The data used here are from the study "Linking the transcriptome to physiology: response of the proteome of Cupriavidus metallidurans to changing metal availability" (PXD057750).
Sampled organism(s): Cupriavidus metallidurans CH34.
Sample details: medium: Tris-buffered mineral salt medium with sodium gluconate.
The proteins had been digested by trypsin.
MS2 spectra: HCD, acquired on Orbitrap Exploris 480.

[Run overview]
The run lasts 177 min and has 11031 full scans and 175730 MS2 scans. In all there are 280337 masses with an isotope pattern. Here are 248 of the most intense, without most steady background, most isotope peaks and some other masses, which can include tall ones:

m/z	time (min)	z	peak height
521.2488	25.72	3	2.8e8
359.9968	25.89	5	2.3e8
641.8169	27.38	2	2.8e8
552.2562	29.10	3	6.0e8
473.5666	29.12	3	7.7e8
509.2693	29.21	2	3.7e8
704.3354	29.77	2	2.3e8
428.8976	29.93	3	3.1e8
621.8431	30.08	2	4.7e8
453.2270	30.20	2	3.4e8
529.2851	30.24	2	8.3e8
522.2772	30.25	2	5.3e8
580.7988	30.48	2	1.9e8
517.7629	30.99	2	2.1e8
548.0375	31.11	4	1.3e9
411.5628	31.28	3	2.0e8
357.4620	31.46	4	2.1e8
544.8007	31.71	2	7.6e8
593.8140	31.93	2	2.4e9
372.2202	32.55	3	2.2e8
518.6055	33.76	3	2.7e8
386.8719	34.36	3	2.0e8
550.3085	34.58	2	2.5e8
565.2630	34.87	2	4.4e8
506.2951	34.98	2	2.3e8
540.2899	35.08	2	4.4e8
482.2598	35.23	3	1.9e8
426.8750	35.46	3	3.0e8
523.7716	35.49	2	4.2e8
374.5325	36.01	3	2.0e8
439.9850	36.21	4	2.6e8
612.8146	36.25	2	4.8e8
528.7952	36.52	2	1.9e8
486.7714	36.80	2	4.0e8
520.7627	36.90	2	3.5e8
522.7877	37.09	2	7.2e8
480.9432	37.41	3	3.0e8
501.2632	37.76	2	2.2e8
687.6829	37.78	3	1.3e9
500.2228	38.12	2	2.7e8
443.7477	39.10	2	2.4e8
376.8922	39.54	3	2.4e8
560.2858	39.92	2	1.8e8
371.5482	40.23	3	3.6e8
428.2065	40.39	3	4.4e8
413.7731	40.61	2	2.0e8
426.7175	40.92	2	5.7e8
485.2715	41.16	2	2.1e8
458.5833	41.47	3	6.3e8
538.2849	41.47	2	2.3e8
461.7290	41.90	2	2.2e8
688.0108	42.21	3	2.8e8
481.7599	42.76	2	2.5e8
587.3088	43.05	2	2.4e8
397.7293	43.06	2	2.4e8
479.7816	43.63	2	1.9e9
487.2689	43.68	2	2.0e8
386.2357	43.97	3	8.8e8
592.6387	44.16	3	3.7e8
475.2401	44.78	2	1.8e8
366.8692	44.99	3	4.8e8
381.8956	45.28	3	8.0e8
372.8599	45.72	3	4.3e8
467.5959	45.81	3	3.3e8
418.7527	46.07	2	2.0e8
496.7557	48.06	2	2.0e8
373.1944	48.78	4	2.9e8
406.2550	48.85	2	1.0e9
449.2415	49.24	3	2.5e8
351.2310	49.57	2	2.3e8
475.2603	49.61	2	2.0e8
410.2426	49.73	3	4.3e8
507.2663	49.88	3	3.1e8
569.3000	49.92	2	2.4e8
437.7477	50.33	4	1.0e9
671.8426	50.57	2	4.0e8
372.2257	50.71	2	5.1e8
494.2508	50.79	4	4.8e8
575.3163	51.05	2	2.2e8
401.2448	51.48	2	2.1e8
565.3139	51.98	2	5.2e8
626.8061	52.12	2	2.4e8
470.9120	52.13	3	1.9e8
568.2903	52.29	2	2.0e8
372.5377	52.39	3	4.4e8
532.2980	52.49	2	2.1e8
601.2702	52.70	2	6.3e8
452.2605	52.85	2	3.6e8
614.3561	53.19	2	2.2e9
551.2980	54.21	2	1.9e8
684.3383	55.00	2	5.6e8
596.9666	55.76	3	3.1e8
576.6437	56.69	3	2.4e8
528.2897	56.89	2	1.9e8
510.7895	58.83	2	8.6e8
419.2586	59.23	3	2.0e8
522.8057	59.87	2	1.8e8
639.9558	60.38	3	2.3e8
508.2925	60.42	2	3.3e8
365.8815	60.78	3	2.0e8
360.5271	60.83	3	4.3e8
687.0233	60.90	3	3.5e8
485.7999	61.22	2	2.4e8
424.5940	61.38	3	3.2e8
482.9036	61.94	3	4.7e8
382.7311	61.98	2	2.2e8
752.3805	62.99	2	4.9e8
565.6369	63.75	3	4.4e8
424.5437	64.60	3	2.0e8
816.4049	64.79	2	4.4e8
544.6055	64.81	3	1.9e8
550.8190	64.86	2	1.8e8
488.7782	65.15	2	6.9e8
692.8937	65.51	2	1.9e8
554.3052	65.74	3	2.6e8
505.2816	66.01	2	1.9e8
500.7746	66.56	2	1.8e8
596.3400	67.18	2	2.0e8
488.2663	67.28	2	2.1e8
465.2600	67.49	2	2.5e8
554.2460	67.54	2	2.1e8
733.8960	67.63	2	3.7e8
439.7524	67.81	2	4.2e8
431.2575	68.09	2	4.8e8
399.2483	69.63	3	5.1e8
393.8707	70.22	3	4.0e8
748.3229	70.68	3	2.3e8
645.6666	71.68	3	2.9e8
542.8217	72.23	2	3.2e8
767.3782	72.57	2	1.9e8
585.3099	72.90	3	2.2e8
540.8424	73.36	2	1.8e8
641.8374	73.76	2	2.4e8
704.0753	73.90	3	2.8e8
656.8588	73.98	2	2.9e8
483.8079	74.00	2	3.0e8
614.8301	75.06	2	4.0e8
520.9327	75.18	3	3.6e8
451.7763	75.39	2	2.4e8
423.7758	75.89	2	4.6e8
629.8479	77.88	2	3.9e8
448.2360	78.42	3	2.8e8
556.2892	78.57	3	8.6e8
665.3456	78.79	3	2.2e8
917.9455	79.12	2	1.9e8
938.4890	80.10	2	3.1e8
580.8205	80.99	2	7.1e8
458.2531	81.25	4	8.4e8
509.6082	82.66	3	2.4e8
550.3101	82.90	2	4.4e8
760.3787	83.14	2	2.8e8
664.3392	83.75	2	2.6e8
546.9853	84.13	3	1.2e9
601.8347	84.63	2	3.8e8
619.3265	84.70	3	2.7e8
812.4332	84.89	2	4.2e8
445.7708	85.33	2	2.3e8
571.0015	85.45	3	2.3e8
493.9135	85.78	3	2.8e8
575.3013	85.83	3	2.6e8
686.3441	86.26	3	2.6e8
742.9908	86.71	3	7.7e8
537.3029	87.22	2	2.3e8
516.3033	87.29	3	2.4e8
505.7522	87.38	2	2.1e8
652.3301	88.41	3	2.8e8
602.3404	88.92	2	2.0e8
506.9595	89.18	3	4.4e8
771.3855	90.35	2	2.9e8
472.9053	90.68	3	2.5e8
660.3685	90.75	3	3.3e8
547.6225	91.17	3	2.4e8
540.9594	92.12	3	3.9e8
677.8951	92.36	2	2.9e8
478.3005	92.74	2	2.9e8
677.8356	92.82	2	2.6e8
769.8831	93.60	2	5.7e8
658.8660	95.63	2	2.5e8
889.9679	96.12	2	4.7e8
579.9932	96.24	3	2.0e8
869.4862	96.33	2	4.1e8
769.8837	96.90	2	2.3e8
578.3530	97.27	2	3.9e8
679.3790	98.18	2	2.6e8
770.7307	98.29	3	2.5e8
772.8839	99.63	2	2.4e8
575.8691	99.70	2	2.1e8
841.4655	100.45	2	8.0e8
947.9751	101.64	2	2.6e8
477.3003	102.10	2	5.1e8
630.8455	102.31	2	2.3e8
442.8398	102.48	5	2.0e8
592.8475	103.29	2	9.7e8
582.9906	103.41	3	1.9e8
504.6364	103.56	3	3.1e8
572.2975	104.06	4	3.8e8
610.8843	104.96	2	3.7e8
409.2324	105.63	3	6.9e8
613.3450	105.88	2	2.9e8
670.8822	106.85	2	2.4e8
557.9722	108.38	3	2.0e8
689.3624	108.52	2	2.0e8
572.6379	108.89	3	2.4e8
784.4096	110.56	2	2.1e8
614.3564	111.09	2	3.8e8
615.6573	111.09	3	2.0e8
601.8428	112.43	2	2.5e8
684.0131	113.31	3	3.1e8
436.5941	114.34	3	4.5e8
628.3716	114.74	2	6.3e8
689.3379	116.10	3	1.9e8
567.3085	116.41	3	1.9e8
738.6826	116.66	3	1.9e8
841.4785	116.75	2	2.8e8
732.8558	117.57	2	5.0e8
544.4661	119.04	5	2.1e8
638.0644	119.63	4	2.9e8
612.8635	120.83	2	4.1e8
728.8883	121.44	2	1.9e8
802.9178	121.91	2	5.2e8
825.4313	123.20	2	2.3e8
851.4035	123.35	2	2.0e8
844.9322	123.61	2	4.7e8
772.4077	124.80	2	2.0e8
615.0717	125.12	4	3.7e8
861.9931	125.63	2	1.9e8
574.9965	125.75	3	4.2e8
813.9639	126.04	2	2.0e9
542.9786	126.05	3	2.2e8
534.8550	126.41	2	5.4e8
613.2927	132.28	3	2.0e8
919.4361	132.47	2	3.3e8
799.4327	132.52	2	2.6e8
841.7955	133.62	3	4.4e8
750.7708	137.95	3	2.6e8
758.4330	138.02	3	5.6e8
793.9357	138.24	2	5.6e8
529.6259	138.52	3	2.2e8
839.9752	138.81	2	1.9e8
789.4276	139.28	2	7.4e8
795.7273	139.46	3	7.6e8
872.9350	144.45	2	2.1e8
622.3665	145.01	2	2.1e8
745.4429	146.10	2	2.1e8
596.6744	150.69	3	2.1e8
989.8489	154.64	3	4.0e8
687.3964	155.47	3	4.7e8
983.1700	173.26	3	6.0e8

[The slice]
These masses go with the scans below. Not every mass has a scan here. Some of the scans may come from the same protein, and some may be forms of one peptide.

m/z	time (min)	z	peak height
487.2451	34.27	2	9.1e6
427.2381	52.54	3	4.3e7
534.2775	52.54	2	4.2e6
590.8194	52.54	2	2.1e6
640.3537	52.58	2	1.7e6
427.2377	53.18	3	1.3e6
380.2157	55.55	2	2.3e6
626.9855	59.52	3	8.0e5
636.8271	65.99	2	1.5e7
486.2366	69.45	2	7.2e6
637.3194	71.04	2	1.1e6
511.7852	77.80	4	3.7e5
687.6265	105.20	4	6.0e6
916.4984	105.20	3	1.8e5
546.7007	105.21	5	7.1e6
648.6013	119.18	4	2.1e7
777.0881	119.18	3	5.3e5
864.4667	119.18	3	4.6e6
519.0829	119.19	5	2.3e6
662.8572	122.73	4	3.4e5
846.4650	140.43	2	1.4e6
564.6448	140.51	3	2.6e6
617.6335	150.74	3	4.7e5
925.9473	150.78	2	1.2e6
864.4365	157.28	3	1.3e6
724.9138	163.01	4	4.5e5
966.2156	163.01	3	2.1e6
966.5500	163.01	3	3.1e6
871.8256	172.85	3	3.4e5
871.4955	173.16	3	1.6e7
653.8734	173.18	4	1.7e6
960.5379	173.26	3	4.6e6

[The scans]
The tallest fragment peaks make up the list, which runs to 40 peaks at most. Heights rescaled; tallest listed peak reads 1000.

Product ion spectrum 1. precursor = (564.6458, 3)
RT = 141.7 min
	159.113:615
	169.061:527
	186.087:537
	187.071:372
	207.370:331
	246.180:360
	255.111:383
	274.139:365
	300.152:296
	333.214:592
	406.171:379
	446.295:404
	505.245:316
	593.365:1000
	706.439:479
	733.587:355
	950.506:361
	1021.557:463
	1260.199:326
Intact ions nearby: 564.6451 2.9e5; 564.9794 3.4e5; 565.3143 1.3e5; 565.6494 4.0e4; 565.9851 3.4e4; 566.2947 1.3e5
ID: GQSVSVIADELFLSVK
Conf.: almost certain
Fragment assignments: 169.061 -> b2-NH3 | 186.087 -> b2 | 187.071 -> int(AD) | 246.180 -> y2 | 255.111 -> b3-H2O | 274.139 -> int(SVS) | 333.214 -> y3 | 446.295 -> y4 | 593.365 -> y5 | 706.439 -> y6 | 950.506 -> y8 | 1021.557 -> y9

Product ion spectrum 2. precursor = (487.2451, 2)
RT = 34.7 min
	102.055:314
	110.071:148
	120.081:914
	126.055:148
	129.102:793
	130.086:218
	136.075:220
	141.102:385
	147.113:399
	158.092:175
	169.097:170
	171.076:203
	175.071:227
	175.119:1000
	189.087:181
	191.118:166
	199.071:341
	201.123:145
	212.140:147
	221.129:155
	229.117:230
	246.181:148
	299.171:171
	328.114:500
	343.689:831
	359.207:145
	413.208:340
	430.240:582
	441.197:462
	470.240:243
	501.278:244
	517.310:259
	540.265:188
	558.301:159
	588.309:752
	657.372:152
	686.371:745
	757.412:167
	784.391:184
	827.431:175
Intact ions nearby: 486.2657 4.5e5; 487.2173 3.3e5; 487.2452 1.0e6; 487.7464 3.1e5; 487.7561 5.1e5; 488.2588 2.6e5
ID: ESAPDDLVK
Conf.: almost certain
Fragment assignments: 102.055 -> a1 | 129.102 -> y1-H2O | 130.086 -> y1-NH3 | 147.113 -> y1 | 189.087 -> a2 | 199.071 -> b2-H2O | 246.181 -> y2 | 328.114 -> int(PDD) | 343.689 -> y6++ | 441.197 -> int(PDDL) | 540.265 -> int(PDDLV) | 686.371 -> y6 | 757.412 -> y7

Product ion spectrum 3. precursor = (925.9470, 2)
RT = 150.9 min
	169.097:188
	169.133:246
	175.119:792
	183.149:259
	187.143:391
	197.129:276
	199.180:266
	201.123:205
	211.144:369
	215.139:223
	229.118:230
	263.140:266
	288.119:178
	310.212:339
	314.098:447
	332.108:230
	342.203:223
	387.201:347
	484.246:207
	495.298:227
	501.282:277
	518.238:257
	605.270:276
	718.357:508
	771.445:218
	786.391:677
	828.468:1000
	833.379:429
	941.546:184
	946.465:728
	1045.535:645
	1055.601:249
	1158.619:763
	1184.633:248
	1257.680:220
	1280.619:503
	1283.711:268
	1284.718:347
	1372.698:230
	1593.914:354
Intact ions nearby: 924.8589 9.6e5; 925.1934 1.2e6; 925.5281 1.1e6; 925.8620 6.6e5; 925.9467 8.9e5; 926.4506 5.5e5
ID: DSEFDVLVLDISMPDR
Conf.: almost certain
Fragment assignments: 175.119 -> y1 | 201.123 -> int(IS) | 229.118 -> int(LD) | 314.098 -> b3-H2O | 332.108 -> b3 | 342.203 -> int(LDI) | 387.201 -> y3 | 518.238 -> y4 | 605.270 -> y5 | 718.357 -> y6 | 833.379 -> y7 | 946.465 -> y8 | 1045.535 -> y9 | 1158.619 -> y10 | 1257.680 -> y11 | 1372.698 -> y12
Likely interfering peptide: TISAELAPVLGQPLVVENIGGAGGIIGAR/3 at m/z 924.86, with 215.139 -> b2 | 771.445 -> y9 | 828.468 -> y10 | 941.546 -> y11 | 1055.601 -> y12 | 1184.633 -> y13 | 1283.711 -> y14

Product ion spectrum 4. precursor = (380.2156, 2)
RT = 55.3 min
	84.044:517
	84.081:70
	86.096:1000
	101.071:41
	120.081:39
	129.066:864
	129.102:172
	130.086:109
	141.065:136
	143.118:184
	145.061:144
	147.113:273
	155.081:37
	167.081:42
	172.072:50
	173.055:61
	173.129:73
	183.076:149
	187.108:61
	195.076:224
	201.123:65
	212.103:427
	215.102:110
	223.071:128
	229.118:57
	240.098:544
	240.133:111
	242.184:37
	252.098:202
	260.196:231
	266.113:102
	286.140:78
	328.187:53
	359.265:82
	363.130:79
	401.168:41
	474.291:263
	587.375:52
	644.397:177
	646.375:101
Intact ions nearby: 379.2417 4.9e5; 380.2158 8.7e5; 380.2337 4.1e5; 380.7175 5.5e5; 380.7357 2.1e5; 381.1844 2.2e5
ID: N(deam)GIDVLK
Conf.: almost certain
Fragment assignments: 84.081 -> imm. K-NH3 | 86.096 -> imm. L/I | 129.102 -> y1-H2O | 130.086 -> y1-NH3 | 145.061 -> a2 | 147.113 -> y1 | 173.055 -> b2 | 242.184 -> y2-H2O | 260.196 -> y2 | 286.140 -> b3 | 328.187 -> int(IDV) | 359.265 -> y3 | 401.168 -> b4 | 474.291 -> y4 | 587.375 -> y5 | 644.397 -> y6

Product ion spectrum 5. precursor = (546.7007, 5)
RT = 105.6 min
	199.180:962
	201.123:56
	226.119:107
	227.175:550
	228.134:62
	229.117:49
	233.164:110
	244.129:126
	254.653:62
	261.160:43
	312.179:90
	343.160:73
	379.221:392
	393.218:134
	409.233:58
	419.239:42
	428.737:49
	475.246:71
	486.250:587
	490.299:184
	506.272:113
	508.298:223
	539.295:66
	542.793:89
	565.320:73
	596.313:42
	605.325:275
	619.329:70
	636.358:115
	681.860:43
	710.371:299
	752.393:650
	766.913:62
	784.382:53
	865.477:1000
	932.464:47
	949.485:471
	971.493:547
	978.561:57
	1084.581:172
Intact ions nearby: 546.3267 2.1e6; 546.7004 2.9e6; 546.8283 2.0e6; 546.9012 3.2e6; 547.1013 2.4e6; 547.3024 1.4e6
ID: RYVSPT(-h2o)VADLLIGGLDKPTDQPVHR
Conf.: more likely than not
Fragment assignments: 199.180 -> int(LL-CO) | 201.123 -> int(DL-CO) | 226.119 -> int(QP) | 227.175 -> int(LL) | 228.134 -> int(IGG) | 229.117 -> int(DL) | 244.129 -> int(DK) | 254.653 -> y4++ | 312.179 -> y2 | 343.160 -> int(GGLD) | 393.218 -> b7++ | 419.239 -> b3 | 428.737 -> b8++ | 475.246 -> y8++ | 486.250 -> b9++ | 506.272 -> b4 | 508.298 -> y4 | 539.295 -> y9++ | 542.793 -> b10++ | 619.329 -> y5-NH3 | 636.358 -> y5 | 681.860 -> y12++ | 710.371 -> y13++ | 766.913 -> y14++ | 932.464 -> y8-NH3 | 949.485 -> y8 | 971.493 -> b9 | 1084.581 -> b10

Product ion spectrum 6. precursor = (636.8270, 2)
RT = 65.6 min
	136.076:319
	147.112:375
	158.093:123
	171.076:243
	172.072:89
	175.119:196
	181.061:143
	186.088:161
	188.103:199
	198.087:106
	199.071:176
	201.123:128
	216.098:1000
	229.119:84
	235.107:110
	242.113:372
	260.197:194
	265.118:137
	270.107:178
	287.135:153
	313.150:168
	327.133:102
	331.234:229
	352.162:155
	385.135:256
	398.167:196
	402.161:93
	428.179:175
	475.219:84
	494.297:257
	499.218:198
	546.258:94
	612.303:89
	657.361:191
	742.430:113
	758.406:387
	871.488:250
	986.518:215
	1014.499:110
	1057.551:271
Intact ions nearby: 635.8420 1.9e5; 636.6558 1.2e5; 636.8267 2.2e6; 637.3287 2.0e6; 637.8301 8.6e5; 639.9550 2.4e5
ID: TNADLTYYAIK
Conf.: almost certain
Fragment assignments: 136.076 -> imm. Y | 147.112 -> y1 | 158.093 -> int(NA-CO) | 186.088 -> int(NA) | 188.103 -> a2 | 198.087 -> b2-H2O | 199.071 -> b2-NH3 | 201.123 -> int(DL-CO) | 216.098 -> b2 | 229.119 -> int(DL) | 235.107 -> int(YA) | 260.197 -> y2 | 265.118 -> int(TY) | 270.107 -> b3-NH3 | 287.135 -> b3 | 327.133 -> int(YY) | 331.234 -> y3 | 385.135 -> b4-NH3 | 398.167 -> int(YYA) | 402.161 -> b4 | 428.179 -> int(TYY) | 494.297 -> y4 | 499.218 -> int(TYYA) | 657.361 -> y5 | 758.406 -> y6 | 871.488 -> y7 | 986.518 -> y8 | 1057.551 -> y9

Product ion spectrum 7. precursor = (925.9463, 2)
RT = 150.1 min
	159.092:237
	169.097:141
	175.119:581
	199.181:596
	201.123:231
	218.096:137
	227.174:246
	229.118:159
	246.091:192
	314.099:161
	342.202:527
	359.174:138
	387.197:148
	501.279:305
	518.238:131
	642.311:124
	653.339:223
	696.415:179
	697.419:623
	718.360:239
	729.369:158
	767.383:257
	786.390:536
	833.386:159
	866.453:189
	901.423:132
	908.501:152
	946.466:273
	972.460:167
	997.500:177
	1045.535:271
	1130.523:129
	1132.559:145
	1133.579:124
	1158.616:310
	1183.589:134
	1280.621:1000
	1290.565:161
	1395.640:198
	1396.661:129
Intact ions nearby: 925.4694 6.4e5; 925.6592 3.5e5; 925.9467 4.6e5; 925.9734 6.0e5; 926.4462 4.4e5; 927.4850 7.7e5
Same precursor as scan 3. The peaks in common include scan 3's y1, y3, y4, y6, y7, y8, y9 and y10.
ID: DSEFDVLVLDISMPDR
Conf.: almost certain
Fragment assignments: 175.119 -> y1 | 314.099 -> b3-H2O | 342.202 -> int(LDI) | 387.197 -> y3 | 518.238 -> y4 | 718.360 -> y6 | 833.386 -> y7 | 946.466 -> y8 | 1045.535 -> y9 | 1158.616 -> y10
Likely interfering peptide: NMITGAAQMDGAILVC(cam)SAADGPMPQTR/3 at m/z 926.10, with 246.091 -> b2 | 359.174 -> b3 | 501.279 -> y4 | 729.369 -> y6 | 786.390 -> y7 | 901.423 -> y8 | 972.460 -> y9 | 1130.523 -> y11

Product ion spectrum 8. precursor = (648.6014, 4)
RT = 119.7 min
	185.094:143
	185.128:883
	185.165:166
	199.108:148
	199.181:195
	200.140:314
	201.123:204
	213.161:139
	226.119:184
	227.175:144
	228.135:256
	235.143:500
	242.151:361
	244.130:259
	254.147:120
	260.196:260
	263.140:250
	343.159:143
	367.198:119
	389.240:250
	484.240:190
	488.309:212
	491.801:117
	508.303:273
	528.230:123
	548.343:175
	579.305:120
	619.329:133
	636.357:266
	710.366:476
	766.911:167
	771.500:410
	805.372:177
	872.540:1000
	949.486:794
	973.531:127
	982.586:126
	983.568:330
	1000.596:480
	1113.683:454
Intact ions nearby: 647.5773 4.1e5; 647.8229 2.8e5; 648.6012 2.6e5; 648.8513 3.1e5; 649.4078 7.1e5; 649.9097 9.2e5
ID: YVSPTVADLLIGGLDKPTDQPVHR
Conf.: highly likely
Fragment assignments: 228.135 -> int(IGG) | 235.143 -> a2 | 263.140 -> b2 | 343.159 -> int(GGLD) | 484.240 -> int(PTVAD) | 508.303 -> y4 | 619.329 -> y5-NH3 | 636.357 -> y5 | 710.366 -> y13++ | 766.911 -> y14++ | 949.486 -> y8
Likely interfering peptide: AILQTGLIVELK/2 at m/z 649.41, with 185.128 -> b2 | 260.196 -> y2 | 389.240 -> y3 | 488.309 -> y4 | 771.500 -> y7 | 872.540 -> y8 | 1113.683 -> y10

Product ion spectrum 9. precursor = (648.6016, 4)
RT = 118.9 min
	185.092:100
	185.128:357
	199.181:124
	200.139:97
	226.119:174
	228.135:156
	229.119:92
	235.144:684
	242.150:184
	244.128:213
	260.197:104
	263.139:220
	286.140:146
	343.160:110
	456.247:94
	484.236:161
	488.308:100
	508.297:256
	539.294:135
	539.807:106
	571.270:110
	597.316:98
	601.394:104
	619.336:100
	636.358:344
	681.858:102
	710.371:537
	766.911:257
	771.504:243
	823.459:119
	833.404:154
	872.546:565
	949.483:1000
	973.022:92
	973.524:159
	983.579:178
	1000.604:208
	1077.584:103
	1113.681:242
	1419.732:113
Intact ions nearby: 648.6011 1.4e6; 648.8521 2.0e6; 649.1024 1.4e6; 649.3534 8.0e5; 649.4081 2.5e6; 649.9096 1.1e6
Same precursor as scan 8. The peaks in common include that scan's b2, y4, y5, y8, y13++ and y14++.
ID: YVSPTVADLLIGGLDKPTDQPVHR
Conf.: highly likely
Fragment assignments: 185.092 -> int(SP) | 226.119 -> int(QP) | 228.135 -> int(IGG) | 229.119 -> int(DL) | 235.144 -> a2 | 244.128 -> int(DK) | 263.139 -> b2 | 286.140 -> int(SPT) | 343.160 -> int(GGLD) | 508.297 -> y4 | 539.294 -> y9++ | 619.336 -> y5-NH3 | 636.358 -> y5 | 681.858 -> y12++ | 710.371 -> y13++ | 766.911 -> y14++ | 823.459 -> y15++ | 833.404 -> b8 | 949.483 -> y8 | 973.022 -> y18++ | 973.524 -> y18++ 13C | 1077.584 -> y9 | 1419.732 -> y13
Likely interfering peptide: AILQTGLIVELK/2 at m/z 649.41, with 185.128 -> b2 | 260.197 -> y2 | 488.308 -> y4 | 601.394 -> y5 | 872.546 -> y8 | 1000.604 -> y9 | 1113.681 -> y10

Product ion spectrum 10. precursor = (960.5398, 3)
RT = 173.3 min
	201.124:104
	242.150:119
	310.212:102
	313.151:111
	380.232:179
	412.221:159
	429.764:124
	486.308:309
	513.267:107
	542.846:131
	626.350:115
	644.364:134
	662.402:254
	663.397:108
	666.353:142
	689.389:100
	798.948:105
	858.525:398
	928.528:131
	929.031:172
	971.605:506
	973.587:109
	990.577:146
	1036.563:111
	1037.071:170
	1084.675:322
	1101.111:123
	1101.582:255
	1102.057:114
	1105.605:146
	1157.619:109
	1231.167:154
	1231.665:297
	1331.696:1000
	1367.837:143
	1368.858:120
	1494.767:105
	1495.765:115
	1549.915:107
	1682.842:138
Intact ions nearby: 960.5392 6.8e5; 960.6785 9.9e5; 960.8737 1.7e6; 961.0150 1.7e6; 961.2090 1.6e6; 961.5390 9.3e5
ID: (pyro)-QRLPALPVLILSTYPEDQYAINLIR
Conf.: highly likely
Fragment assignments: 201.124 -> int(LS) | 310.212 -> int(LPV) | 380.232 -> b7++ | 429.764 -> b8++ | 486.308 -> b9++ | 542.846 -> b10++ | 662.402 -> b6 | 666.353 -> y11++ | 858.525 -> b8 | 971.605 -> b9 | 990.577 -> y8 | 1084.675 -> b10 | 1101.111 -> y19-NH3++ | 1105.605 -> y9 | 1231.167 -> b22-H2O++ | 1231.665 -> b22-NH3++ | 1331.696 -> y11 | 1367.837 -> b13-H2O | 1494.767 -> y12 | 1495.765 -> y12 13C | 1682.842 -> y14

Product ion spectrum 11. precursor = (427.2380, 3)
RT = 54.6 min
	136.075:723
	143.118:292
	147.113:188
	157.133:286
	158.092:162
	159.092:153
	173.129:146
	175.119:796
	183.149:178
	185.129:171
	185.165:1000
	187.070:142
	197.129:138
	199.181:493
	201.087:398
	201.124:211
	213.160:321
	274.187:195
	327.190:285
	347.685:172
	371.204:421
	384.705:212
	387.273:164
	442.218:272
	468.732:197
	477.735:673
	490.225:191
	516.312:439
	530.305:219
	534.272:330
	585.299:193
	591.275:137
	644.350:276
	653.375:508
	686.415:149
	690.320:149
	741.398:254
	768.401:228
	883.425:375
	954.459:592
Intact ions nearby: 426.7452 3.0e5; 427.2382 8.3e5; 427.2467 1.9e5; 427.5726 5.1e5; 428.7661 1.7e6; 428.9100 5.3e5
ID: VLIADDHEIVR
Conf.: almost certain
Fragment assignments: 157.133 -> int(IA-CO) | 158.092 -> y1-NH3 | 175.119 -> y1 | 185.129 -> int(IA) | 185.165 -> a2 | 187.070 -> int(AD) | 213.160 -> b2 | 274.187 -> y2 | 327.190 -> y5++ | 384.705 -> y6++ | 387.273 -> y3 | 442.218 -> y7++ | 468.732 -> y8-H2O++ | 477.735 -> y8++ | 516.312 -> y4 | 534.272 -> y9++ | 653.375 -> y5 | 768.401 -> y6 | 883.425 -> y7 | 954.459 -> y8

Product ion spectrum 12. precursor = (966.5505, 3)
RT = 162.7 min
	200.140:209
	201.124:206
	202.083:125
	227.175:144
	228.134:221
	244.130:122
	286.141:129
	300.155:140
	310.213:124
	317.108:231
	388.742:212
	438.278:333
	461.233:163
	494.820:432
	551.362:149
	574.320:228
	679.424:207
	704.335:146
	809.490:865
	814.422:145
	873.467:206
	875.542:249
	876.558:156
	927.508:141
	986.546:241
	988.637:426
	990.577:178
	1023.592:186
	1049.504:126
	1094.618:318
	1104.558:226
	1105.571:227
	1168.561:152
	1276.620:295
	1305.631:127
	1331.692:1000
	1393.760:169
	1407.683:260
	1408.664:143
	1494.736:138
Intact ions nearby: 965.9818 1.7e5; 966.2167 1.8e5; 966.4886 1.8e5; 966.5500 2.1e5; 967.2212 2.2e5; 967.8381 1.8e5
ID: QRLPALPVLILSTYPEDQYAINLIR picked at isotope +1
Conf.: highly likely
Fragment assignments: 310.213 -> int(LPV) | 388.742 -> b7++ | 438.278 -> b8++ | 494.820 -> b9++ | 551.362 -> b10++ | 679.424 -> b6 | 875.542 -> b8 | 988.637 -> b9 | 990.577 -> y8 | 1331.692 -> y11 | 1494.736 -> y12

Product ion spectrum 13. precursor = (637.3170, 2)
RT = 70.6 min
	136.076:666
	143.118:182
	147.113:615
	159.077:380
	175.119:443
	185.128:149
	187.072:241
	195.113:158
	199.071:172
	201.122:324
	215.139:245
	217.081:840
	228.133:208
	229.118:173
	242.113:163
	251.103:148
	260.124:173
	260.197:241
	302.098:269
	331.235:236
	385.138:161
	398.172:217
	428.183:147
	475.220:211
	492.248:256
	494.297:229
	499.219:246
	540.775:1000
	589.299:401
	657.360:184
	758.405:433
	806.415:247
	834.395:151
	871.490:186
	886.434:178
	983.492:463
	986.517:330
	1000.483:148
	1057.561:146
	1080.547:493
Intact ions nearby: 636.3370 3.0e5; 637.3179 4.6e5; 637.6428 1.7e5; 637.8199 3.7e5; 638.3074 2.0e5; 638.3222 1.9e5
Compared with scan 6, this peptide measures about 0.98 Da heavier. Shared peaks include that scan's y2, y3, y4, y5, y6, y7, y8 and y9. Moved by the same mass: scan 6's b2 to 217.081.
ID: TN(deam)ADLTYYAIK
Conf.: almost certain
Fragment assignments: 136.076 -> imm. Y | 147.113 -> y1 | 199.071 -> b2-H2O | 217.081 -> b2 | 260.124 -> a3 | 260.197 -> y2 | 302.098 -> int(N(deam)AD) | 331.235 -> y3 | 385.138 -> b4-H2O | 398.172 -> int(YYA) | 428.183 -> int(TYY) | 494.297 -> y4 | 499.219 -> int(TYYA) | 657.360 -> y5 | 758.405 -> y6 | 871.490 -> y7 | 986.517 -> y8 | 1057.561 -> y9

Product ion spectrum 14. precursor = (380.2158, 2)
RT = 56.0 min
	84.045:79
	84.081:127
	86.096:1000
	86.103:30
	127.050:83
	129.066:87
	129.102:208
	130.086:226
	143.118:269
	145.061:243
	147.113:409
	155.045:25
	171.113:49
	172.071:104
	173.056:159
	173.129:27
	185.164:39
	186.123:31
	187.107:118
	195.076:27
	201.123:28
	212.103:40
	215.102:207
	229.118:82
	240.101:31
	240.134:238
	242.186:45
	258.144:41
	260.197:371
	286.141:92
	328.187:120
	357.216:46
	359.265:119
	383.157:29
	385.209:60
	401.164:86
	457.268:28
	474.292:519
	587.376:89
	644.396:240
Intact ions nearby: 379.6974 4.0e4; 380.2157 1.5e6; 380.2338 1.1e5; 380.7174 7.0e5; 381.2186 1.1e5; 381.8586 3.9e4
Same precursor as scan 4. Recurring here: scan 4's b3, b4, y1, y2, y3, y4, y5 and y6.
ID: N(deam)GIDVLK
Conf.: almost certain
Fragment assignments: 84.081 -> imm. K-NH3 | 86.096 -> imm. L/I | 129.102 -> y1-H2O | 130.086 -> y1-NH3 | 143.118 -> int(GI-CO) | 145.061 -> a2 | 147.113 -> y1 | 155.045 -> b2-H2O | 171.113 -> int(GI) | 173.056 -> b2 | 187.107 -> int(DV-CO) | 201.123 -> int(ID-CO) | 215.102 -> int(DV) | 229.118 -> int(ID) | 242.186 -> y2-H2O | 258.144 -> a3 | 260.197 -> y2 | 286.141 -> b3 | 328.187 -> int(IDV) | 359.265 -> y3 | 383.157 -> b4-H2O | 385.209 -> int(GIDV) | 401.164 -> b4 | 457.268 -> y4-NH3 | 474.292 -> y4 | 587.376 -> y5 | 644.396 -> y6

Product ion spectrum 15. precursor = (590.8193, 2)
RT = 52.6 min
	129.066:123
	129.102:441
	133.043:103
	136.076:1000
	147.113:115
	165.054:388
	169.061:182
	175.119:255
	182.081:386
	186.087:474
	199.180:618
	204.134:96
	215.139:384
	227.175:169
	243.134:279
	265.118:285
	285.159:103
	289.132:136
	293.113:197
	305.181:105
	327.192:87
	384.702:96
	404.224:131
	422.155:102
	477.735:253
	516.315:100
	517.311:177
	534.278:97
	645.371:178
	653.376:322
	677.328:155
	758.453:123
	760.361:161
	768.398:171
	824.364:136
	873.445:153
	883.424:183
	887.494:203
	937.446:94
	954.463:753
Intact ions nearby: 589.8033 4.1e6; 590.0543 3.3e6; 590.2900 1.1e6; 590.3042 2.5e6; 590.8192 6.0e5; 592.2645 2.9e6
Relative to scan 11, this peptide measures about 99.07 Da lighter. Shared peaks include scan 11's y5, y5++, y6, y6++, y7, y8, y8++ and y9++.
ID: LIADDHEIVR
Conf.: almost certain
Fragment assignments: 175.119 -> y1 | 199.180 -> a2 | 227.175 -> b2 | 327.192 -> y5++ | 384.702 -> y6++ | 477.735 -> y8++ | 516.315 -> y4 | 534.278 -> y9++ | 653.376 -> y5 | 768.398 -> y6 | 883.424 -> y7 | 937.446 -> y8-NH3 | 954.463 -> y8

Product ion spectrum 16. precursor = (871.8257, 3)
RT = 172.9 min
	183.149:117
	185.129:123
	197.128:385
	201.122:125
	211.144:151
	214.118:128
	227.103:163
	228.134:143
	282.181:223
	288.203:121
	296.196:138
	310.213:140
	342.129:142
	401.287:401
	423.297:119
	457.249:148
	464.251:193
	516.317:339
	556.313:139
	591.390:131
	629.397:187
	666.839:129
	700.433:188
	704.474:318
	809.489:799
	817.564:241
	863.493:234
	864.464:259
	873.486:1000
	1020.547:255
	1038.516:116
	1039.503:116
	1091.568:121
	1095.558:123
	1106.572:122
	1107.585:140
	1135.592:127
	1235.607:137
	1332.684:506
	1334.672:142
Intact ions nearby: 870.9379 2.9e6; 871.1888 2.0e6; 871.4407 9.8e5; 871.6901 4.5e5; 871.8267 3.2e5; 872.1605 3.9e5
ID: LPALPVLILSTYPEDQYAIN(deam)LIR
Conf.: almost certain
Fragment assignments: 183.149 -> a2 | 185.129 -> int(AL) | 197.128 -> int(PV) | 201.122 -> int(LS) | 211.144 -> b2 | 227.103 -> int(PE) | 282.181 -> b3 | 288.203 -> y2 | 310.213 -> int(LPV) | 342.129 -> int(PED) | 401.287 -> y3 | 423.297 -> int(LPVL) | 516.317 -> y4 | 591.390 -> b6 | 629.397 -> y5 | 666.839 -> y11++ | 700.433 -> y6 | 704.474 -> b7 | 817.564 -> b8 | 863.493 -> y7 | 1106.572 -> y9 | 1107.585 -> y9 13C | 1235.607 -> y10 | 1332.684 -> y11

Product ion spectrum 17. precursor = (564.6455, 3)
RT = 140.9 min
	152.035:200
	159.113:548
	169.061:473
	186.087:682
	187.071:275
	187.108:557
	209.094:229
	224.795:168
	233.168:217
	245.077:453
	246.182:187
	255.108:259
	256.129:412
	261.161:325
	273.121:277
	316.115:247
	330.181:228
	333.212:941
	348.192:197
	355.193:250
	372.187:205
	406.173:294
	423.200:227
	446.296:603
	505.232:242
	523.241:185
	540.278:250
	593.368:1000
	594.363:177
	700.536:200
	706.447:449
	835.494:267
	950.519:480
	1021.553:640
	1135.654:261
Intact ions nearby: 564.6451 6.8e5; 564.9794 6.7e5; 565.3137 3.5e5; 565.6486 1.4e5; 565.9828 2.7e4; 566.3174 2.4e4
The same precursor as scan 1. Recurring here: scan 1's b2, y2, y3, y4, y5, y6, y8 and y9.
ID: GQSVSVIADELFLSVK
Conf.: almost certain
Fragment assignments: 159.113 -> int(SV-CO) | 169.061 -> b2-NH3 | 186.087 -> b2 | 187.071 -> int(AD) | 187.108 -> int(SV) | 245.077 -> int(DE) | 246.182 -> y2 | 255.108 -> b3-H2O | 261.161 -> int(LF) | 273.121 -> b3 | 316.115 -> int(ADE) | 330.181 -> int(FLS-H2O) | 333.212 -> y3 | 348.192 -> int(FLS) | 372.187 -> b4 | 446.296 -> y4 | 505.232 -> int(DELF) | 540.278 -> b6-H2O | 593.368 -> y5 | 706.447 -> y6 | 835.494 -> y7 | 950.519 -> y8 | 1021.553 -> y9

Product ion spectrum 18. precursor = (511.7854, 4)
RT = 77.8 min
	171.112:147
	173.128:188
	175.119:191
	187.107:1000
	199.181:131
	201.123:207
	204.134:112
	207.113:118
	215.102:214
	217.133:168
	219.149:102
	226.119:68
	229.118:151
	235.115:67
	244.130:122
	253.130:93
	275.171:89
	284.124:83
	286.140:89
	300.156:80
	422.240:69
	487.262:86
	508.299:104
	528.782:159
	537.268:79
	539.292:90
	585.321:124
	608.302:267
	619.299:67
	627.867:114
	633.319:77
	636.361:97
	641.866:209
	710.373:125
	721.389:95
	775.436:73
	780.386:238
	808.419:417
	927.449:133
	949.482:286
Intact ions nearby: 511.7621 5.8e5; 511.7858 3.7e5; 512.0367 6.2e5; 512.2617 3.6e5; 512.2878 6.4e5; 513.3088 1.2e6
Against scan 8, the neutral mass is about 547.26 Da lighter. Shared peaks include scan 8's y4, y5, y8 and y13++.
ID: VADLLIGGLDKPTDQPVHR
Conf.: highly likely
Fragment assignments: 171.112 -> b2 | 175.119 -> y1 | 286.140 -> b3 | 508.299 -> y4 | 539.292 -> y9++ | 636.361 -> y5 | 710.373 -> y13++ | 949.482 -> y8

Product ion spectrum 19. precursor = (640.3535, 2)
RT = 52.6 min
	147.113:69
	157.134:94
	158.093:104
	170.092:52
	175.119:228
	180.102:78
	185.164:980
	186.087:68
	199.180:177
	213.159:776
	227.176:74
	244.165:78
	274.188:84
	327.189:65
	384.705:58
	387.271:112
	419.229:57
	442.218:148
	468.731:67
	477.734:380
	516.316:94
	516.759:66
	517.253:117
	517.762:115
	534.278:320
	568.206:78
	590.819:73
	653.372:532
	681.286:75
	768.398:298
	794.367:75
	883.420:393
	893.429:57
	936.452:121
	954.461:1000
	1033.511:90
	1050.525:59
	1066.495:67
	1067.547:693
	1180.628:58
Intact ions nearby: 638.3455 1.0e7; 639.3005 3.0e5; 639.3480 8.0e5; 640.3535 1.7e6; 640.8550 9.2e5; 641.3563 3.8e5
Same neutral mass as scan 11, in a different charge state, but 2 min earlier. Recurring here: scan 11's y5++, y6, y6++, y7, y7++, y8, y8++ and y9++.
ID: VLIADDHEIVR
Conf.: almost certain
Fragment assignments: 158.093 -> y1-NH3 | 175.119 -> y1 | 185.164 -> a2 | 199.180 -> int(LI-CO) | 213.159 -> b2 | 227.176 -> int(LI) | 274.188 -> y2 | 327.189 -> y5++ | 384.705 -> y6++ | 387.271 -> y3 | 442.218 -> y7++ | 468.731 -> y8-H2O++ | 477.734 -> y8++ | 516.316 -> y4 | 534.278 -> y9++ | 590.819 -> y10++ | 653.372 -> y5 | 768.398 -> y6 | 883.420 -> y7 | 893.429 -> b8 | 936.452 -> y8-H2O | 954.461 -> y8 | 1050.525 -> y9-NH3 | 1067.547 -> y9 | 1180.628 -> y10

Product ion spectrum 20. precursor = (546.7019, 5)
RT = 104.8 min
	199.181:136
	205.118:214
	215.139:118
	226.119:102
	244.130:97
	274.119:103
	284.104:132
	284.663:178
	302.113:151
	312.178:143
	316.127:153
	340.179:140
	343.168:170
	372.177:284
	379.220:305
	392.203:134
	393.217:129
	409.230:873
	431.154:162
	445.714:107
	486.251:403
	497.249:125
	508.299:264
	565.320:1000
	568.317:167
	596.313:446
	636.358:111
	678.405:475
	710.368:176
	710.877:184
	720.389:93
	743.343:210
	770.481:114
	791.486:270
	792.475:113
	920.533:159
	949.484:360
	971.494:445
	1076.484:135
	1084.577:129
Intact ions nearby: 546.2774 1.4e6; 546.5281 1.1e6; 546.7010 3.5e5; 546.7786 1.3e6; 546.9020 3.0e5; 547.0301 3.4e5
ID: RYVSPT(-h2o)VADLLIGGLDKPTDQPVHR
Conf.: less likely
Other possibilities: RYVS(-h2o)PTVADLLIGGLDKPTDQPVHR - less likely
Fragment assignments for the first candidate: 312.178 -> y2 | 393.217 -> b7++ | 486.251 -> b9++ | 508.299 -> y4 | 636.358 -> y5 | 710.368 -> y13++ | 949.484 -> y8 | 971.494 -> b9 | 1084.577 -> b10

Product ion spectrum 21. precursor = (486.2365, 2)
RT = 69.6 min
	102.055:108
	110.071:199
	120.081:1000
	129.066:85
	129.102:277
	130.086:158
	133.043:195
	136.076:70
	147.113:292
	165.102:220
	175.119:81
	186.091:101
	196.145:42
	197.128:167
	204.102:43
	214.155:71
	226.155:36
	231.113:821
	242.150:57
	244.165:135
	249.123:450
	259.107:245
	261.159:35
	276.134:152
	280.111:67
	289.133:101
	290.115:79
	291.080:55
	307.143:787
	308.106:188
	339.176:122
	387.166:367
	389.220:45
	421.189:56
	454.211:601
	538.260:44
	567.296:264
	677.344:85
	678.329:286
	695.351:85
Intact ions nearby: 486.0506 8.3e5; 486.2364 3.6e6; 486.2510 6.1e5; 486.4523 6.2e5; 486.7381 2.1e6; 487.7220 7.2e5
ID: EFQIFC(cam)K
Conf.: almost certain
Fragment assignments: 102.055 -> a1 | 120.081 -> imm. F | 129.102 -> y1-H2O | 130.086 -> y1-NH3 | 133.043 -> imm. C(cam) | 147.113 -> y1 | 214.155 -> int(QI-CO) | 242.150 -> int(QI) | 249.123 -> a2 | 259.107 -> b2-H2O | 261.159 -> int(IF) | 276.134 -> int(FQ) | 280.111 -> int(FC(cam)-CO) | 289.133 -> y2-H2O | 290.115 -> y2-NH3 | 307.143 -> y2 | 308.106 -> int(FC(cam)) | 387.166 -> b3-H2O | 389.220 -> int(FQI) | 421.189 -> int(IFC(cam)) | 454.211 -> y3 | 567.296 -> y4 | 678.329 -> y5-NH3 | 695.351 -> y5

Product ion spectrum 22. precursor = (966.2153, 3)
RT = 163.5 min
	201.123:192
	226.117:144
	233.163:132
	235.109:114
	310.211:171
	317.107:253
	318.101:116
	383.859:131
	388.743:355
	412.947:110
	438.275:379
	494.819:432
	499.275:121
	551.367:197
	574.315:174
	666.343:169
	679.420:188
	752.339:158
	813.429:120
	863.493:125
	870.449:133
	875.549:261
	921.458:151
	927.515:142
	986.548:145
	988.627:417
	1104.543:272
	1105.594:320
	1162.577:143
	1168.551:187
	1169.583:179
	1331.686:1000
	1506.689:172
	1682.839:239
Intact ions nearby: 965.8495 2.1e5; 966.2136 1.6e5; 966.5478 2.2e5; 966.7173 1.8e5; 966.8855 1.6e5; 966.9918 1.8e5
Against scan 10, the neutral mass is about 17.03 Da heavier. Shared peaks include scan 10's y9, y11, y11++ and y14. Shifted by that mass, divided by the ion's charge: that scan's b6 to 679.420, b7++ to 388.743, b8 to 875.549, b8++ to 438.275, b9 to 988.627.
ID: QRLPALPVLILSTYPEDQYAINLIR
Conf.: highly likely
Fragment assignments: 201.123 -> int(LS) | 235.109 -> int(YA) | 310.211 -> int(LPV) | 388.743 -> b7++ | 438.275 -> b8++ | 494.819 -> b9++ | 551.367 -> b10++ | 666.343 -> y11++ | 679.420 -> b6 | 875.549 -> b8 | 988.627 -> b9 | 1105.594 -> y9 | 1331.686 -> y11 | 1682.839 -> y14

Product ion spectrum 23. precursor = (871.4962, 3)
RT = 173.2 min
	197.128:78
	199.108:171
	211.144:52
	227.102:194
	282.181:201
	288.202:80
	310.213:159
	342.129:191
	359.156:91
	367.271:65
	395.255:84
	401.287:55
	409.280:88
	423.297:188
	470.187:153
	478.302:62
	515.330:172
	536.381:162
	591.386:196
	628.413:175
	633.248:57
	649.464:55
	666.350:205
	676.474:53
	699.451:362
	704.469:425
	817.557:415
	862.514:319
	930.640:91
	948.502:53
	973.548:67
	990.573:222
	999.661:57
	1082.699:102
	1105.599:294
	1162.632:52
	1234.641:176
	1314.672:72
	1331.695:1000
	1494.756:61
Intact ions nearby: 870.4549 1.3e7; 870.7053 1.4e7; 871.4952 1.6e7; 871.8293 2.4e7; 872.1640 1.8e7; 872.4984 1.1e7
Against scan 16, this peptide measures about 0.99 Da lighter. The peaks in common include scan 16's b2, b3, b6, b7, b8, y2 and y3. Shifted by that mass: scan 16's y4 to 515.330, y5 to 628.413, y6 to 699.451, y7 to 862.514, y9 to 1105.599.
ID: LPALPVLILSTYPEDQYAINLIR
Conf.: almost certain
Fragment assignments: 197.128 -> int(PV) | 199.108 -> int(PE-CO) | 211.144 -> b2 | 227.102 -> int(PE) | 282.181 -> b3 | 288.202 -> y2 | 310.213 -> int(LPV) | 342.129 -> int(PED) | 401.287 -> y3 | 423.297 -> int(LPVL) | 470.187 -> int(PEDQ) | 478.302 -> int(PALPV) | 515.330 -> y4 | 536.381 -> int(PVLIL) | 591.386 -> b6 | 628.413 -> y5 | 633.248 -> int(PEDQY) | 666.350 -> y11++ | 676.474 -> a7 | 699.451 -> y6 | 704.469 -> b7 | 817.557 -> b8 | 862.514 -> y7 | 930.640 -> b9 | 973.548 -> y8-NH3 | 990.573 -> y8 | 999.661 -> b10-H2O | 1105.599 -> y9 | 1234.641 -> y10 | 1314.672 -> y11-NH3 | 1331.695 -> y11 | 1494.756 -> y12

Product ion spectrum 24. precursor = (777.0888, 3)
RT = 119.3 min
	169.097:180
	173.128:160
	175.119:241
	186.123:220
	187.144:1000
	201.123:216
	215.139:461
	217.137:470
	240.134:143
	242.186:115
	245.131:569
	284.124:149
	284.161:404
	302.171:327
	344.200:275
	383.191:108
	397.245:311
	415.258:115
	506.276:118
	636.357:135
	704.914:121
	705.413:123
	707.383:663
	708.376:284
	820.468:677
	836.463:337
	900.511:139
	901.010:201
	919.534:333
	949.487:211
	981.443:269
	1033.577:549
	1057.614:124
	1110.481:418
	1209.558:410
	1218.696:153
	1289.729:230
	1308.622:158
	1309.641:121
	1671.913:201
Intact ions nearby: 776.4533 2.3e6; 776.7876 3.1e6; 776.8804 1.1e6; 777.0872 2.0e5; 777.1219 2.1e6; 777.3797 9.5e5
ID: SPTVADLLIGGLDKPTDQPVHR
Conf.: about even
Fragment assignments: 175.119 -> y1 | 636.357 -> y5 | 949.487 -> y8

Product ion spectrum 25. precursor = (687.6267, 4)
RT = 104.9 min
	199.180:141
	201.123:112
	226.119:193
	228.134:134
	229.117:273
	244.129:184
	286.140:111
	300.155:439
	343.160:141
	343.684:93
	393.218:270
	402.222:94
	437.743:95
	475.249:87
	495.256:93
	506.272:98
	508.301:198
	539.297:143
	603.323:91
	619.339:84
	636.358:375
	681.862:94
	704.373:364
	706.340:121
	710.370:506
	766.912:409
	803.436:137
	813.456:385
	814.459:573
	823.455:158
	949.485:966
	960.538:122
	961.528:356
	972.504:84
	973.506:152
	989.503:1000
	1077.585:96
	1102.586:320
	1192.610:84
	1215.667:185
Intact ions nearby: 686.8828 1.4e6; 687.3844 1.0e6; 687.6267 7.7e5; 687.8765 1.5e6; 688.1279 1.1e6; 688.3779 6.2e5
Against scan 9, this peptide measures about 156.10 Da heavier. Shared peaks include scan 9's y5, y8, y9, y9++, y12++, y13++, y14++ and y15++. Shifted by that mass: that scan's b8 to 989.503 (b9 here).
ID: RYVSPTVADLLIGGLDKPTDQPVHR
Conf.: almost certain
Fragment assignments: 201.123 -> int(TV) | 226.119 -> int(QP) | 228.134 -> int(IGG) | 229.117 -> int(DL) | 244.129 -> int(DK) | 286.140 -> int(SPT) | 300.155 -> int(ADL) | 343.160 -> int(GGLD) | 343.684 -> b6-H2O++ | 393.218 -> b7-H2O++ | 402.222 -> b7++ | 437.743 -> b8++ | 475.249 -> y8++ | 495.256 -> b9++ | 506.272 -> b4 | 508.301 -> y4 | 539.297 -> y9++ | 603.323 -> b5 | 619.339 -> y5-NH3 | 636.358 -> y5 | 681.862 -> y12++ | 704.373 -> b6 | 710.370 -> y13++ | 766.912 -> y14++ | 803.436 -> b7 | 814.459 -> y15-H2O++ | 823.455 -> y15++ | 949.485 -> y8 | 989.503 -> b9 | 1077.585 -> y9 | 1102.586 -> b10 | 1192.610 -> y10 | 1215.667 -> b11

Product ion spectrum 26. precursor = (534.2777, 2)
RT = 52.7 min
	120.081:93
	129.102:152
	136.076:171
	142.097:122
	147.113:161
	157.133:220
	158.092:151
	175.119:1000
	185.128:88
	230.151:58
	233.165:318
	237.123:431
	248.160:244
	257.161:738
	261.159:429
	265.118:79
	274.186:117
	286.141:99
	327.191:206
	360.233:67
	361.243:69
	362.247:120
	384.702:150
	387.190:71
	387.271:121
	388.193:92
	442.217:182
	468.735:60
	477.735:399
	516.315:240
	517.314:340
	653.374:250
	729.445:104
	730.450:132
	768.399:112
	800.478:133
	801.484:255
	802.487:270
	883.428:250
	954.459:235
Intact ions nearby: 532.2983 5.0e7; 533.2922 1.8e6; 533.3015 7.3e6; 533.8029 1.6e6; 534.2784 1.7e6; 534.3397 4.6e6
Relative to scan 15, this peptide measures about 113.08 Da lighter. The two peak together, so the shorter may have broken off the longer in the ion source. Recurring here: that scan's y4, y5, y5++, y6, y6++, y7, y8 and y8++.
ID: IADDHEIVR
Conf.: almost certain
Fragment assignments: 157.133 -> a2 | 158.092 -> y1-NH3 | 175.119 -> y1 | 185.128 -> b2 | 257.161 -> y2-NH3 | 274.186 -> y2 | 327.191 -> y5++ | 384.702 -> y6++ | 387.271 -> y3 | 442.217 -> y7++ | 468.735 -> y8-H2O++ | 477.735 -> y8++ | 516.315 -> y4 | 653.374 -> y5 | 768.399 -> y6 | 883.428 -> y7 | 954.459 -> y8

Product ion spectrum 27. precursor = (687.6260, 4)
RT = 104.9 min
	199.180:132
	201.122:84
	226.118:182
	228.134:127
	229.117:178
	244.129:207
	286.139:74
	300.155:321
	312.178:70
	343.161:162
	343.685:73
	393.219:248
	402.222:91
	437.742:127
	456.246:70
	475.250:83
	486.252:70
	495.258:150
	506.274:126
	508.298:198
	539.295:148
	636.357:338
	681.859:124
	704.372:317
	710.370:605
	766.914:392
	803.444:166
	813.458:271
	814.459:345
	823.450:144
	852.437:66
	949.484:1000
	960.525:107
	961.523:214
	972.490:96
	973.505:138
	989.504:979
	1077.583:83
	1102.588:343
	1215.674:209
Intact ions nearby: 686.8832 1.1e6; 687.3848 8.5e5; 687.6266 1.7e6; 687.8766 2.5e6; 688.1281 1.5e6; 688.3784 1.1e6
The same precursor as scan 25 and at about the same time. Shared peaks include that scan's y8, y8++, y9, y9++, y12++, y13++, y14++ and y15++.
ID: RYVSPTVADLLIGGLDKPTDQPVHR
Conf.: almost certain
Fragment assignments: 201.122 -> int(TV) | 226.118 -> int(QP) | 228.134 -> int(IGG) | 229.117 -> int(DL) | 244.129 -> int(DK) | 286.139 -> int(SPT) | 300.155 -> int(ADL) | 312.178 -> y2 | 343.161 -> int(GGLD) | 343.685 -> b6-H2O++ | 393.219 -> b7-H2O++ | 402.222 -> b7++ | 437.742 -> b8++ | 475.250 -> y8++ | 486.252 -> b9-H2O++ | 495.258 -> b9++ | 506.274 -> b4 | 508.298 -> y4 | 539.295 -> y9++ | 636.357 -> y5 | 681.859 -> y12++ | 704.372 -> b6 | 710.370 -> y13++ | 766.914 -> y14++ | 803.444 -> b7 | 823.450 -> y15++ | 852.437 -> y7 | 949.484 -> y8 | 989.504 -> b9 | 1077.583 -> y9 | 1102.588 -> b10 | 1215.674 -> b11

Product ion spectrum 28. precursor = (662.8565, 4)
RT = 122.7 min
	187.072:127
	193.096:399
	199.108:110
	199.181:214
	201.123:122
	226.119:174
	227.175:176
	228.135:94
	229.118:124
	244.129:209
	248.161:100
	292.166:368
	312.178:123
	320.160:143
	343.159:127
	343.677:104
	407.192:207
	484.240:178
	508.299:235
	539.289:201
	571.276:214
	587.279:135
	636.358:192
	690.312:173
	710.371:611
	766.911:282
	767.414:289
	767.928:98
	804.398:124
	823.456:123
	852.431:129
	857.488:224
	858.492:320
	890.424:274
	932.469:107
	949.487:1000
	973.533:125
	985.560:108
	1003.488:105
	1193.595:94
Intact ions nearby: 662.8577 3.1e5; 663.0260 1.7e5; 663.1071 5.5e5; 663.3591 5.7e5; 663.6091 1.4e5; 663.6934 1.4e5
Against scan 9, this peptide measures about 57.02 Da heavier. The peaks in common include that scan's y4, y5, y8, y9++, y13++, y14++ and y15++. Moved by the same mass: that scan's b2 to 320.160, b8 to 890.424.
ID: (cam)-YVSPTVADLLIGGLDKPTDQPVHR
Conf.: more likely than not
Fragment assignments: 187.072 -> int(AD) | 193.096 -> a1 | 199.108 -> int(PT) | 199.181 -> int(LL-CO) | 201.123 -> int(TV) | 226.119 -> int(QP) | 227.175 -> int(LL) | 228.135 -> int(IGG) | 229.118 -> int(DL) | 244.129 -> int(DK) | 292.166 -> a2 | 312.178 -> y2 | 320.160 -> b2 | 343.159 -> int(GGLD) | 407.192 -> b3 | 484.240 -> int(PTVAD) | 508.299 -> y4 | 539.289 -> y9++ | 587.279 -> b5-H2O | 636.358 -> y5 | 710.371 -> y13++ | 766.911 -> y14++ | 767.414 -> y14++ 13C | 823.456 -> y15++ | 852.431 -> y7 | 890.424 -> b8 | 949.487 -> y8

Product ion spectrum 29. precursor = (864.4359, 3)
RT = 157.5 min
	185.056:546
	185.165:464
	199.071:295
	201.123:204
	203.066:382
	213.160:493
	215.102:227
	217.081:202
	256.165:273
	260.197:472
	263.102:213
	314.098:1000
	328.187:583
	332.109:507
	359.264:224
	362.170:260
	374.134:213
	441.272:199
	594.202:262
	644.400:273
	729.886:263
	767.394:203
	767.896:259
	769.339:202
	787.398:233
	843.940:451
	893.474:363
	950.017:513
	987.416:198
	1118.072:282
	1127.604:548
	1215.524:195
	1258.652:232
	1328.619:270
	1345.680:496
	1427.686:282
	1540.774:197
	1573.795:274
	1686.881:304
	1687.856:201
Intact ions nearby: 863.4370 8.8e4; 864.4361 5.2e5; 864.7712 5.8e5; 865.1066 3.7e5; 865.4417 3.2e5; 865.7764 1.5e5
Against scan 14, the neutral mass is about 1831.87 Da heavier. The peaks in common include scan 14's y2, y3 and y6.
ID: DSEFDVLVLDISMPDRN(deam)GIDVLK
Conf.: highly likely
Fragment assignments: 185.056 -> b2-H2O | 185.165 -> int(VL-CO) | 199.071 -> int(SE-H2O) | 201.123 -> int(IS) | 203.066 -> b2 | 213.160 -> int(VL) | 215.102 -> int(DV) | 217.081 -> int(SE) | 260.197 -> y2 | 263.102 -> int(FD) | 314.098 -> b3-H2O | 328.187 -> int(DVL) | 332.109 -> b3 | 359.264 -> y3 | 362.170 -> int(FDV) | 441.272 -> int(LVLD) | 594.202 -> b5 | 644.400 -> y6 | 729.886 -> y13++ | 787.398 -> y14++ | 843.940 -> y15++ | 893.474 -> y16++ | 950.017 -> y17++ | 1127.604 -> y10 | 1258.652 -> y11 | 1345.680 -> y12 | 1573.795 -> y14 | 1686.881 -> y15

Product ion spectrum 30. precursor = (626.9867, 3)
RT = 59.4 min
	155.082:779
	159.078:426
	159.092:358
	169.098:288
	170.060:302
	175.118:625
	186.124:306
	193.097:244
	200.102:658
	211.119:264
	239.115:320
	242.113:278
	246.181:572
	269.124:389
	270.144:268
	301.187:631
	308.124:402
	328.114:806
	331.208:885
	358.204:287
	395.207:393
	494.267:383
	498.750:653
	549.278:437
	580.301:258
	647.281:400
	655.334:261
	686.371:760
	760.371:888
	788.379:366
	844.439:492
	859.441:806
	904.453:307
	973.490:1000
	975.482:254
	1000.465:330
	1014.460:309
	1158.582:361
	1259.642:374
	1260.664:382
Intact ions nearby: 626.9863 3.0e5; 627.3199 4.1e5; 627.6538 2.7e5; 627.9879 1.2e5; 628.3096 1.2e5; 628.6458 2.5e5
ID: AGASGYLTK(cam)ESAPDDLVK
Conf.: about even
Fragment assignments: 200.102 -> b3 | 246.181 -> y2 | 269.124 -> b4-H2O | 308.124 -> int(SGY) | 328.114 -> int(PDD) | 686.371 -> y6 | 844.439 -> y8 | 904.453 -> y17++ | 973.490 -> y9 | 1259.642 -> y11

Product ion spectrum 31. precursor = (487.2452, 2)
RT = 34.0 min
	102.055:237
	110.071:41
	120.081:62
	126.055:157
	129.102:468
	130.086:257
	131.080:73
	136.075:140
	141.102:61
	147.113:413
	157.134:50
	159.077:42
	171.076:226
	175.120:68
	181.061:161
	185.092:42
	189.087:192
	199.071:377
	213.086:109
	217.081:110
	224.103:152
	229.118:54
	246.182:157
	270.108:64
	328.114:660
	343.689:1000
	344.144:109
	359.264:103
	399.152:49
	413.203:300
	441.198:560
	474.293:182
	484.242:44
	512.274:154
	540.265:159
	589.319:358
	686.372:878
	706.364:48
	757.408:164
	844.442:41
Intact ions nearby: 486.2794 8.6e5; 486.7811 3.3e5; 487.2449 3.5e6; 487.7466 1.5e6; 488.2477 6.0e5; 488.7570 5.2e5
The same precursor as scan 2. The peaks in common include scan 2's y1, y2, y6, y6++ and y7.
ID: ESAPDDLVK
Conf.: almost certain
Fragment assignments: 102.055 -> a1 | 129.102 -> y1-H2O | 130.086 -> y1-NH3 | 131.080 -> int(SA-CO) | 147.113 -> y1 | 159.077 -> int(SA) | 185.092 -> int(PD-CO) | 189.087 -> a2 | 199.071 -> b2-H2O | 213.086 -> int(PD) | 217.081 -> b2 | 229.118 -> int(DL) | 246.182 -> y2 | 270.108 -> b3-H2O | 328.114 -> int(PDD) | 343.689 -> y6++ | 344.144 -> int(DDL) | 359.264 -> y3 | 399.152 -> int(APDD) | 441.198 -> int(PDDL) | 474.293 -> y4 | 540.265 -> int(PDDLV) | 589.319 -> y5 | 686.372 -> y6 | 757.408 -> y7 | 844.442 -> y8

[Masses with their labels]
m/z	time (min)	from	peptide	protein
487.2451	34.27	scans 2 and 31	ESAPDDLVK	Response regulator, NarL-family (Q1LSA0)
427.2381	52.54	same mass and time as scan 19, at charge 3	VLIADDHEIVR	Response regulator, NarL-family (Q1LSA0)
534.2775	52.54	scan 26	IADDHEIVR	Response regulator, NarL-family (Q1LSA0)
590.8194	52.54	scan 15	LIADDHEIVR	Response regulator, NarL-family (Q1LSA0)
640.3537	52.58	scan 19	VLIADDHEIVR	Response regulator, NarL-family (Q1LSA0)
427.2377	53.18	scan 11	VLIADDHEIVR	Response regulator, NarL-family (Q1LSA0)
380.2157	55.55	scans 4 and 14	N(deam)GIDVLK	Response regulator, NarL-family (Q1LSA0)
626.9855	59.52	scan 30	AGASGYLTK(cam)ESAPDDLVK (only a guess)	Response regulator, NarL-family (Q1LSA0), if the peptide is right
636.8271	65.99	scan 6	TNADLTYYAIK	Response regulator, NarL-family (Q1LSA0)
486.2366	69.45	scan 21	EFQIFC(cam)K	Response regulator, NarL-family (Q1LSA0)
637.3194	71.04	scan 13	TN(deam)ADLTYYAIK	Response regulator, NarL-family (Q1LSA0)
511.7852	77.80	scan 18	VADLLIGGLDKPTDQPVHR	Response regulator, NarL-family (Q1LSA0)
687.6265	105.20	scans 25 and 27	RYVSPTVADLLIGGLDKPTDQPVHR	Response regulator, NarL-family (Q1LSA0)
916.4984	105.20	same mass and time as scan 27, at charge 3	RYVSPTVADLLIGGLDKPTDQPVHR	Response regulator, NarL-family (Q1LSA0)
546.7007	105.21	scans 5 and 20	RYVSPT(-h2o)VADLLIGGLDKPTDQPVHR (uncertain)	Response regulator, NarL-family (Q1LSA0), if the peptide is right
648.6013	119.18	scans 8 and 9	YVSPTVADLLIGGLDKPTDQPVHR	Response regulator, NarL-family (Q1LSA0)
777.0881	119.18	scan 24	SPTVADLLIGGLDKPTDQPVHR (only a guess)	Response regulator, NarL-family (Q1LSA0), if the peptide is right
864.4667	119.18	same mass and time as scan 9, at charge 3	YVSPTVADLLIGGLDKPTDQPVHR	Response regulator, NarL-family (Q1LSA0)
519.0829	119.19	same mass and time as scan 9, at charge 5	YVSPTVADLLIGGLDKPTDQPVHR	Response regulator, NarL-family (Q1LSA0)
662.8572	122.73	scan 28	(cam)-YVSPTVADLLIGGLDKPTDQPVHR (uncertain)	Response regulator, NarL-family (Q1LSA0), if the peptide is right
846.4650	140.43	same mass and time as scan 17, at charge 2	GQSVSVIADELFLSVK	Response regulator, NarL-family (Q1LSA0)
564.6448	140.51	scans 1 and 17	GQSVSVIADELFLSVK	Response regulator, NarL-family (Q1LSA0)
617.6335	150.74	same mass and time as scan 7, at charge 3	DSEFDVLVLDISMPDR	Response regulator, NarL-family (Q1LSA0)
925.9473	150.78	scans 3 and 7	DSEFDVLVLDISMPDR	Response regulator, NarL-family (Q1LSA0)
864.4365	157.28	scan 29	DSEFDVLVLDISMPDRN(deam)GIDVLK	Response regulator, NarL-family (Q1LSA0)
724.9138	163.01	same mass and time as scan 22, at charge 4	QRLPALPVLILSTYPEDQYAINLIR	Response regulator, NarL-family (Q1LSA0)
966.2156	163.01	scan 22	QRLPALPVLILSTYPEDQYAINLIR	Response regulator, NarL-family (Q1LSA0)
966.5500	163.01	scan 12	QRLPALPVLILSTYPEDQYAINLIR picked at isotope +1	Response regulator, NarL-family (Q1LSA0)
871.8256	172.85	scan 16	LPALPVLILSTYPEDQYAIN(deam)LIR	Response regulator, NarL-family (Q1LSA0)
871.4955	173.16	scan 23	LPALPVLILSTYPEDQYAINLIR	Response regulator, NarL-family (Q1LSA0)
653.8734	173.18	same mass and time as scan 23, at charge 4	LPALPVLILSTYPEDQYAINLIR	Response regulator, NarL-family (Q1LSA0)
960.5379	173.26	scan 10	(pyro)-QRLPALPVLILSTYPEDQYAINLIR	Response regulator, NarL-family (Q1LSA0)

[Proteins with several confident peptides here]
- Scans 1, 2, 3, 4, 6, 7, 8, 9, 10, 11, 12, 13, 14, 15, 16, 17, 18, 19, 21, 22, 23, 25, 26, 27, 29 and 31: 15 peptides of Response regulator, NarL-family (Rmet_0090, Q1LSA0). These scans cover residues 4-14, 45-67, 71-95, 105-113, 123-147, 153-159, 163-178 and 195-205 of its 210 residues. Scans 5, 20, 24, 28 and 30 may belong here too.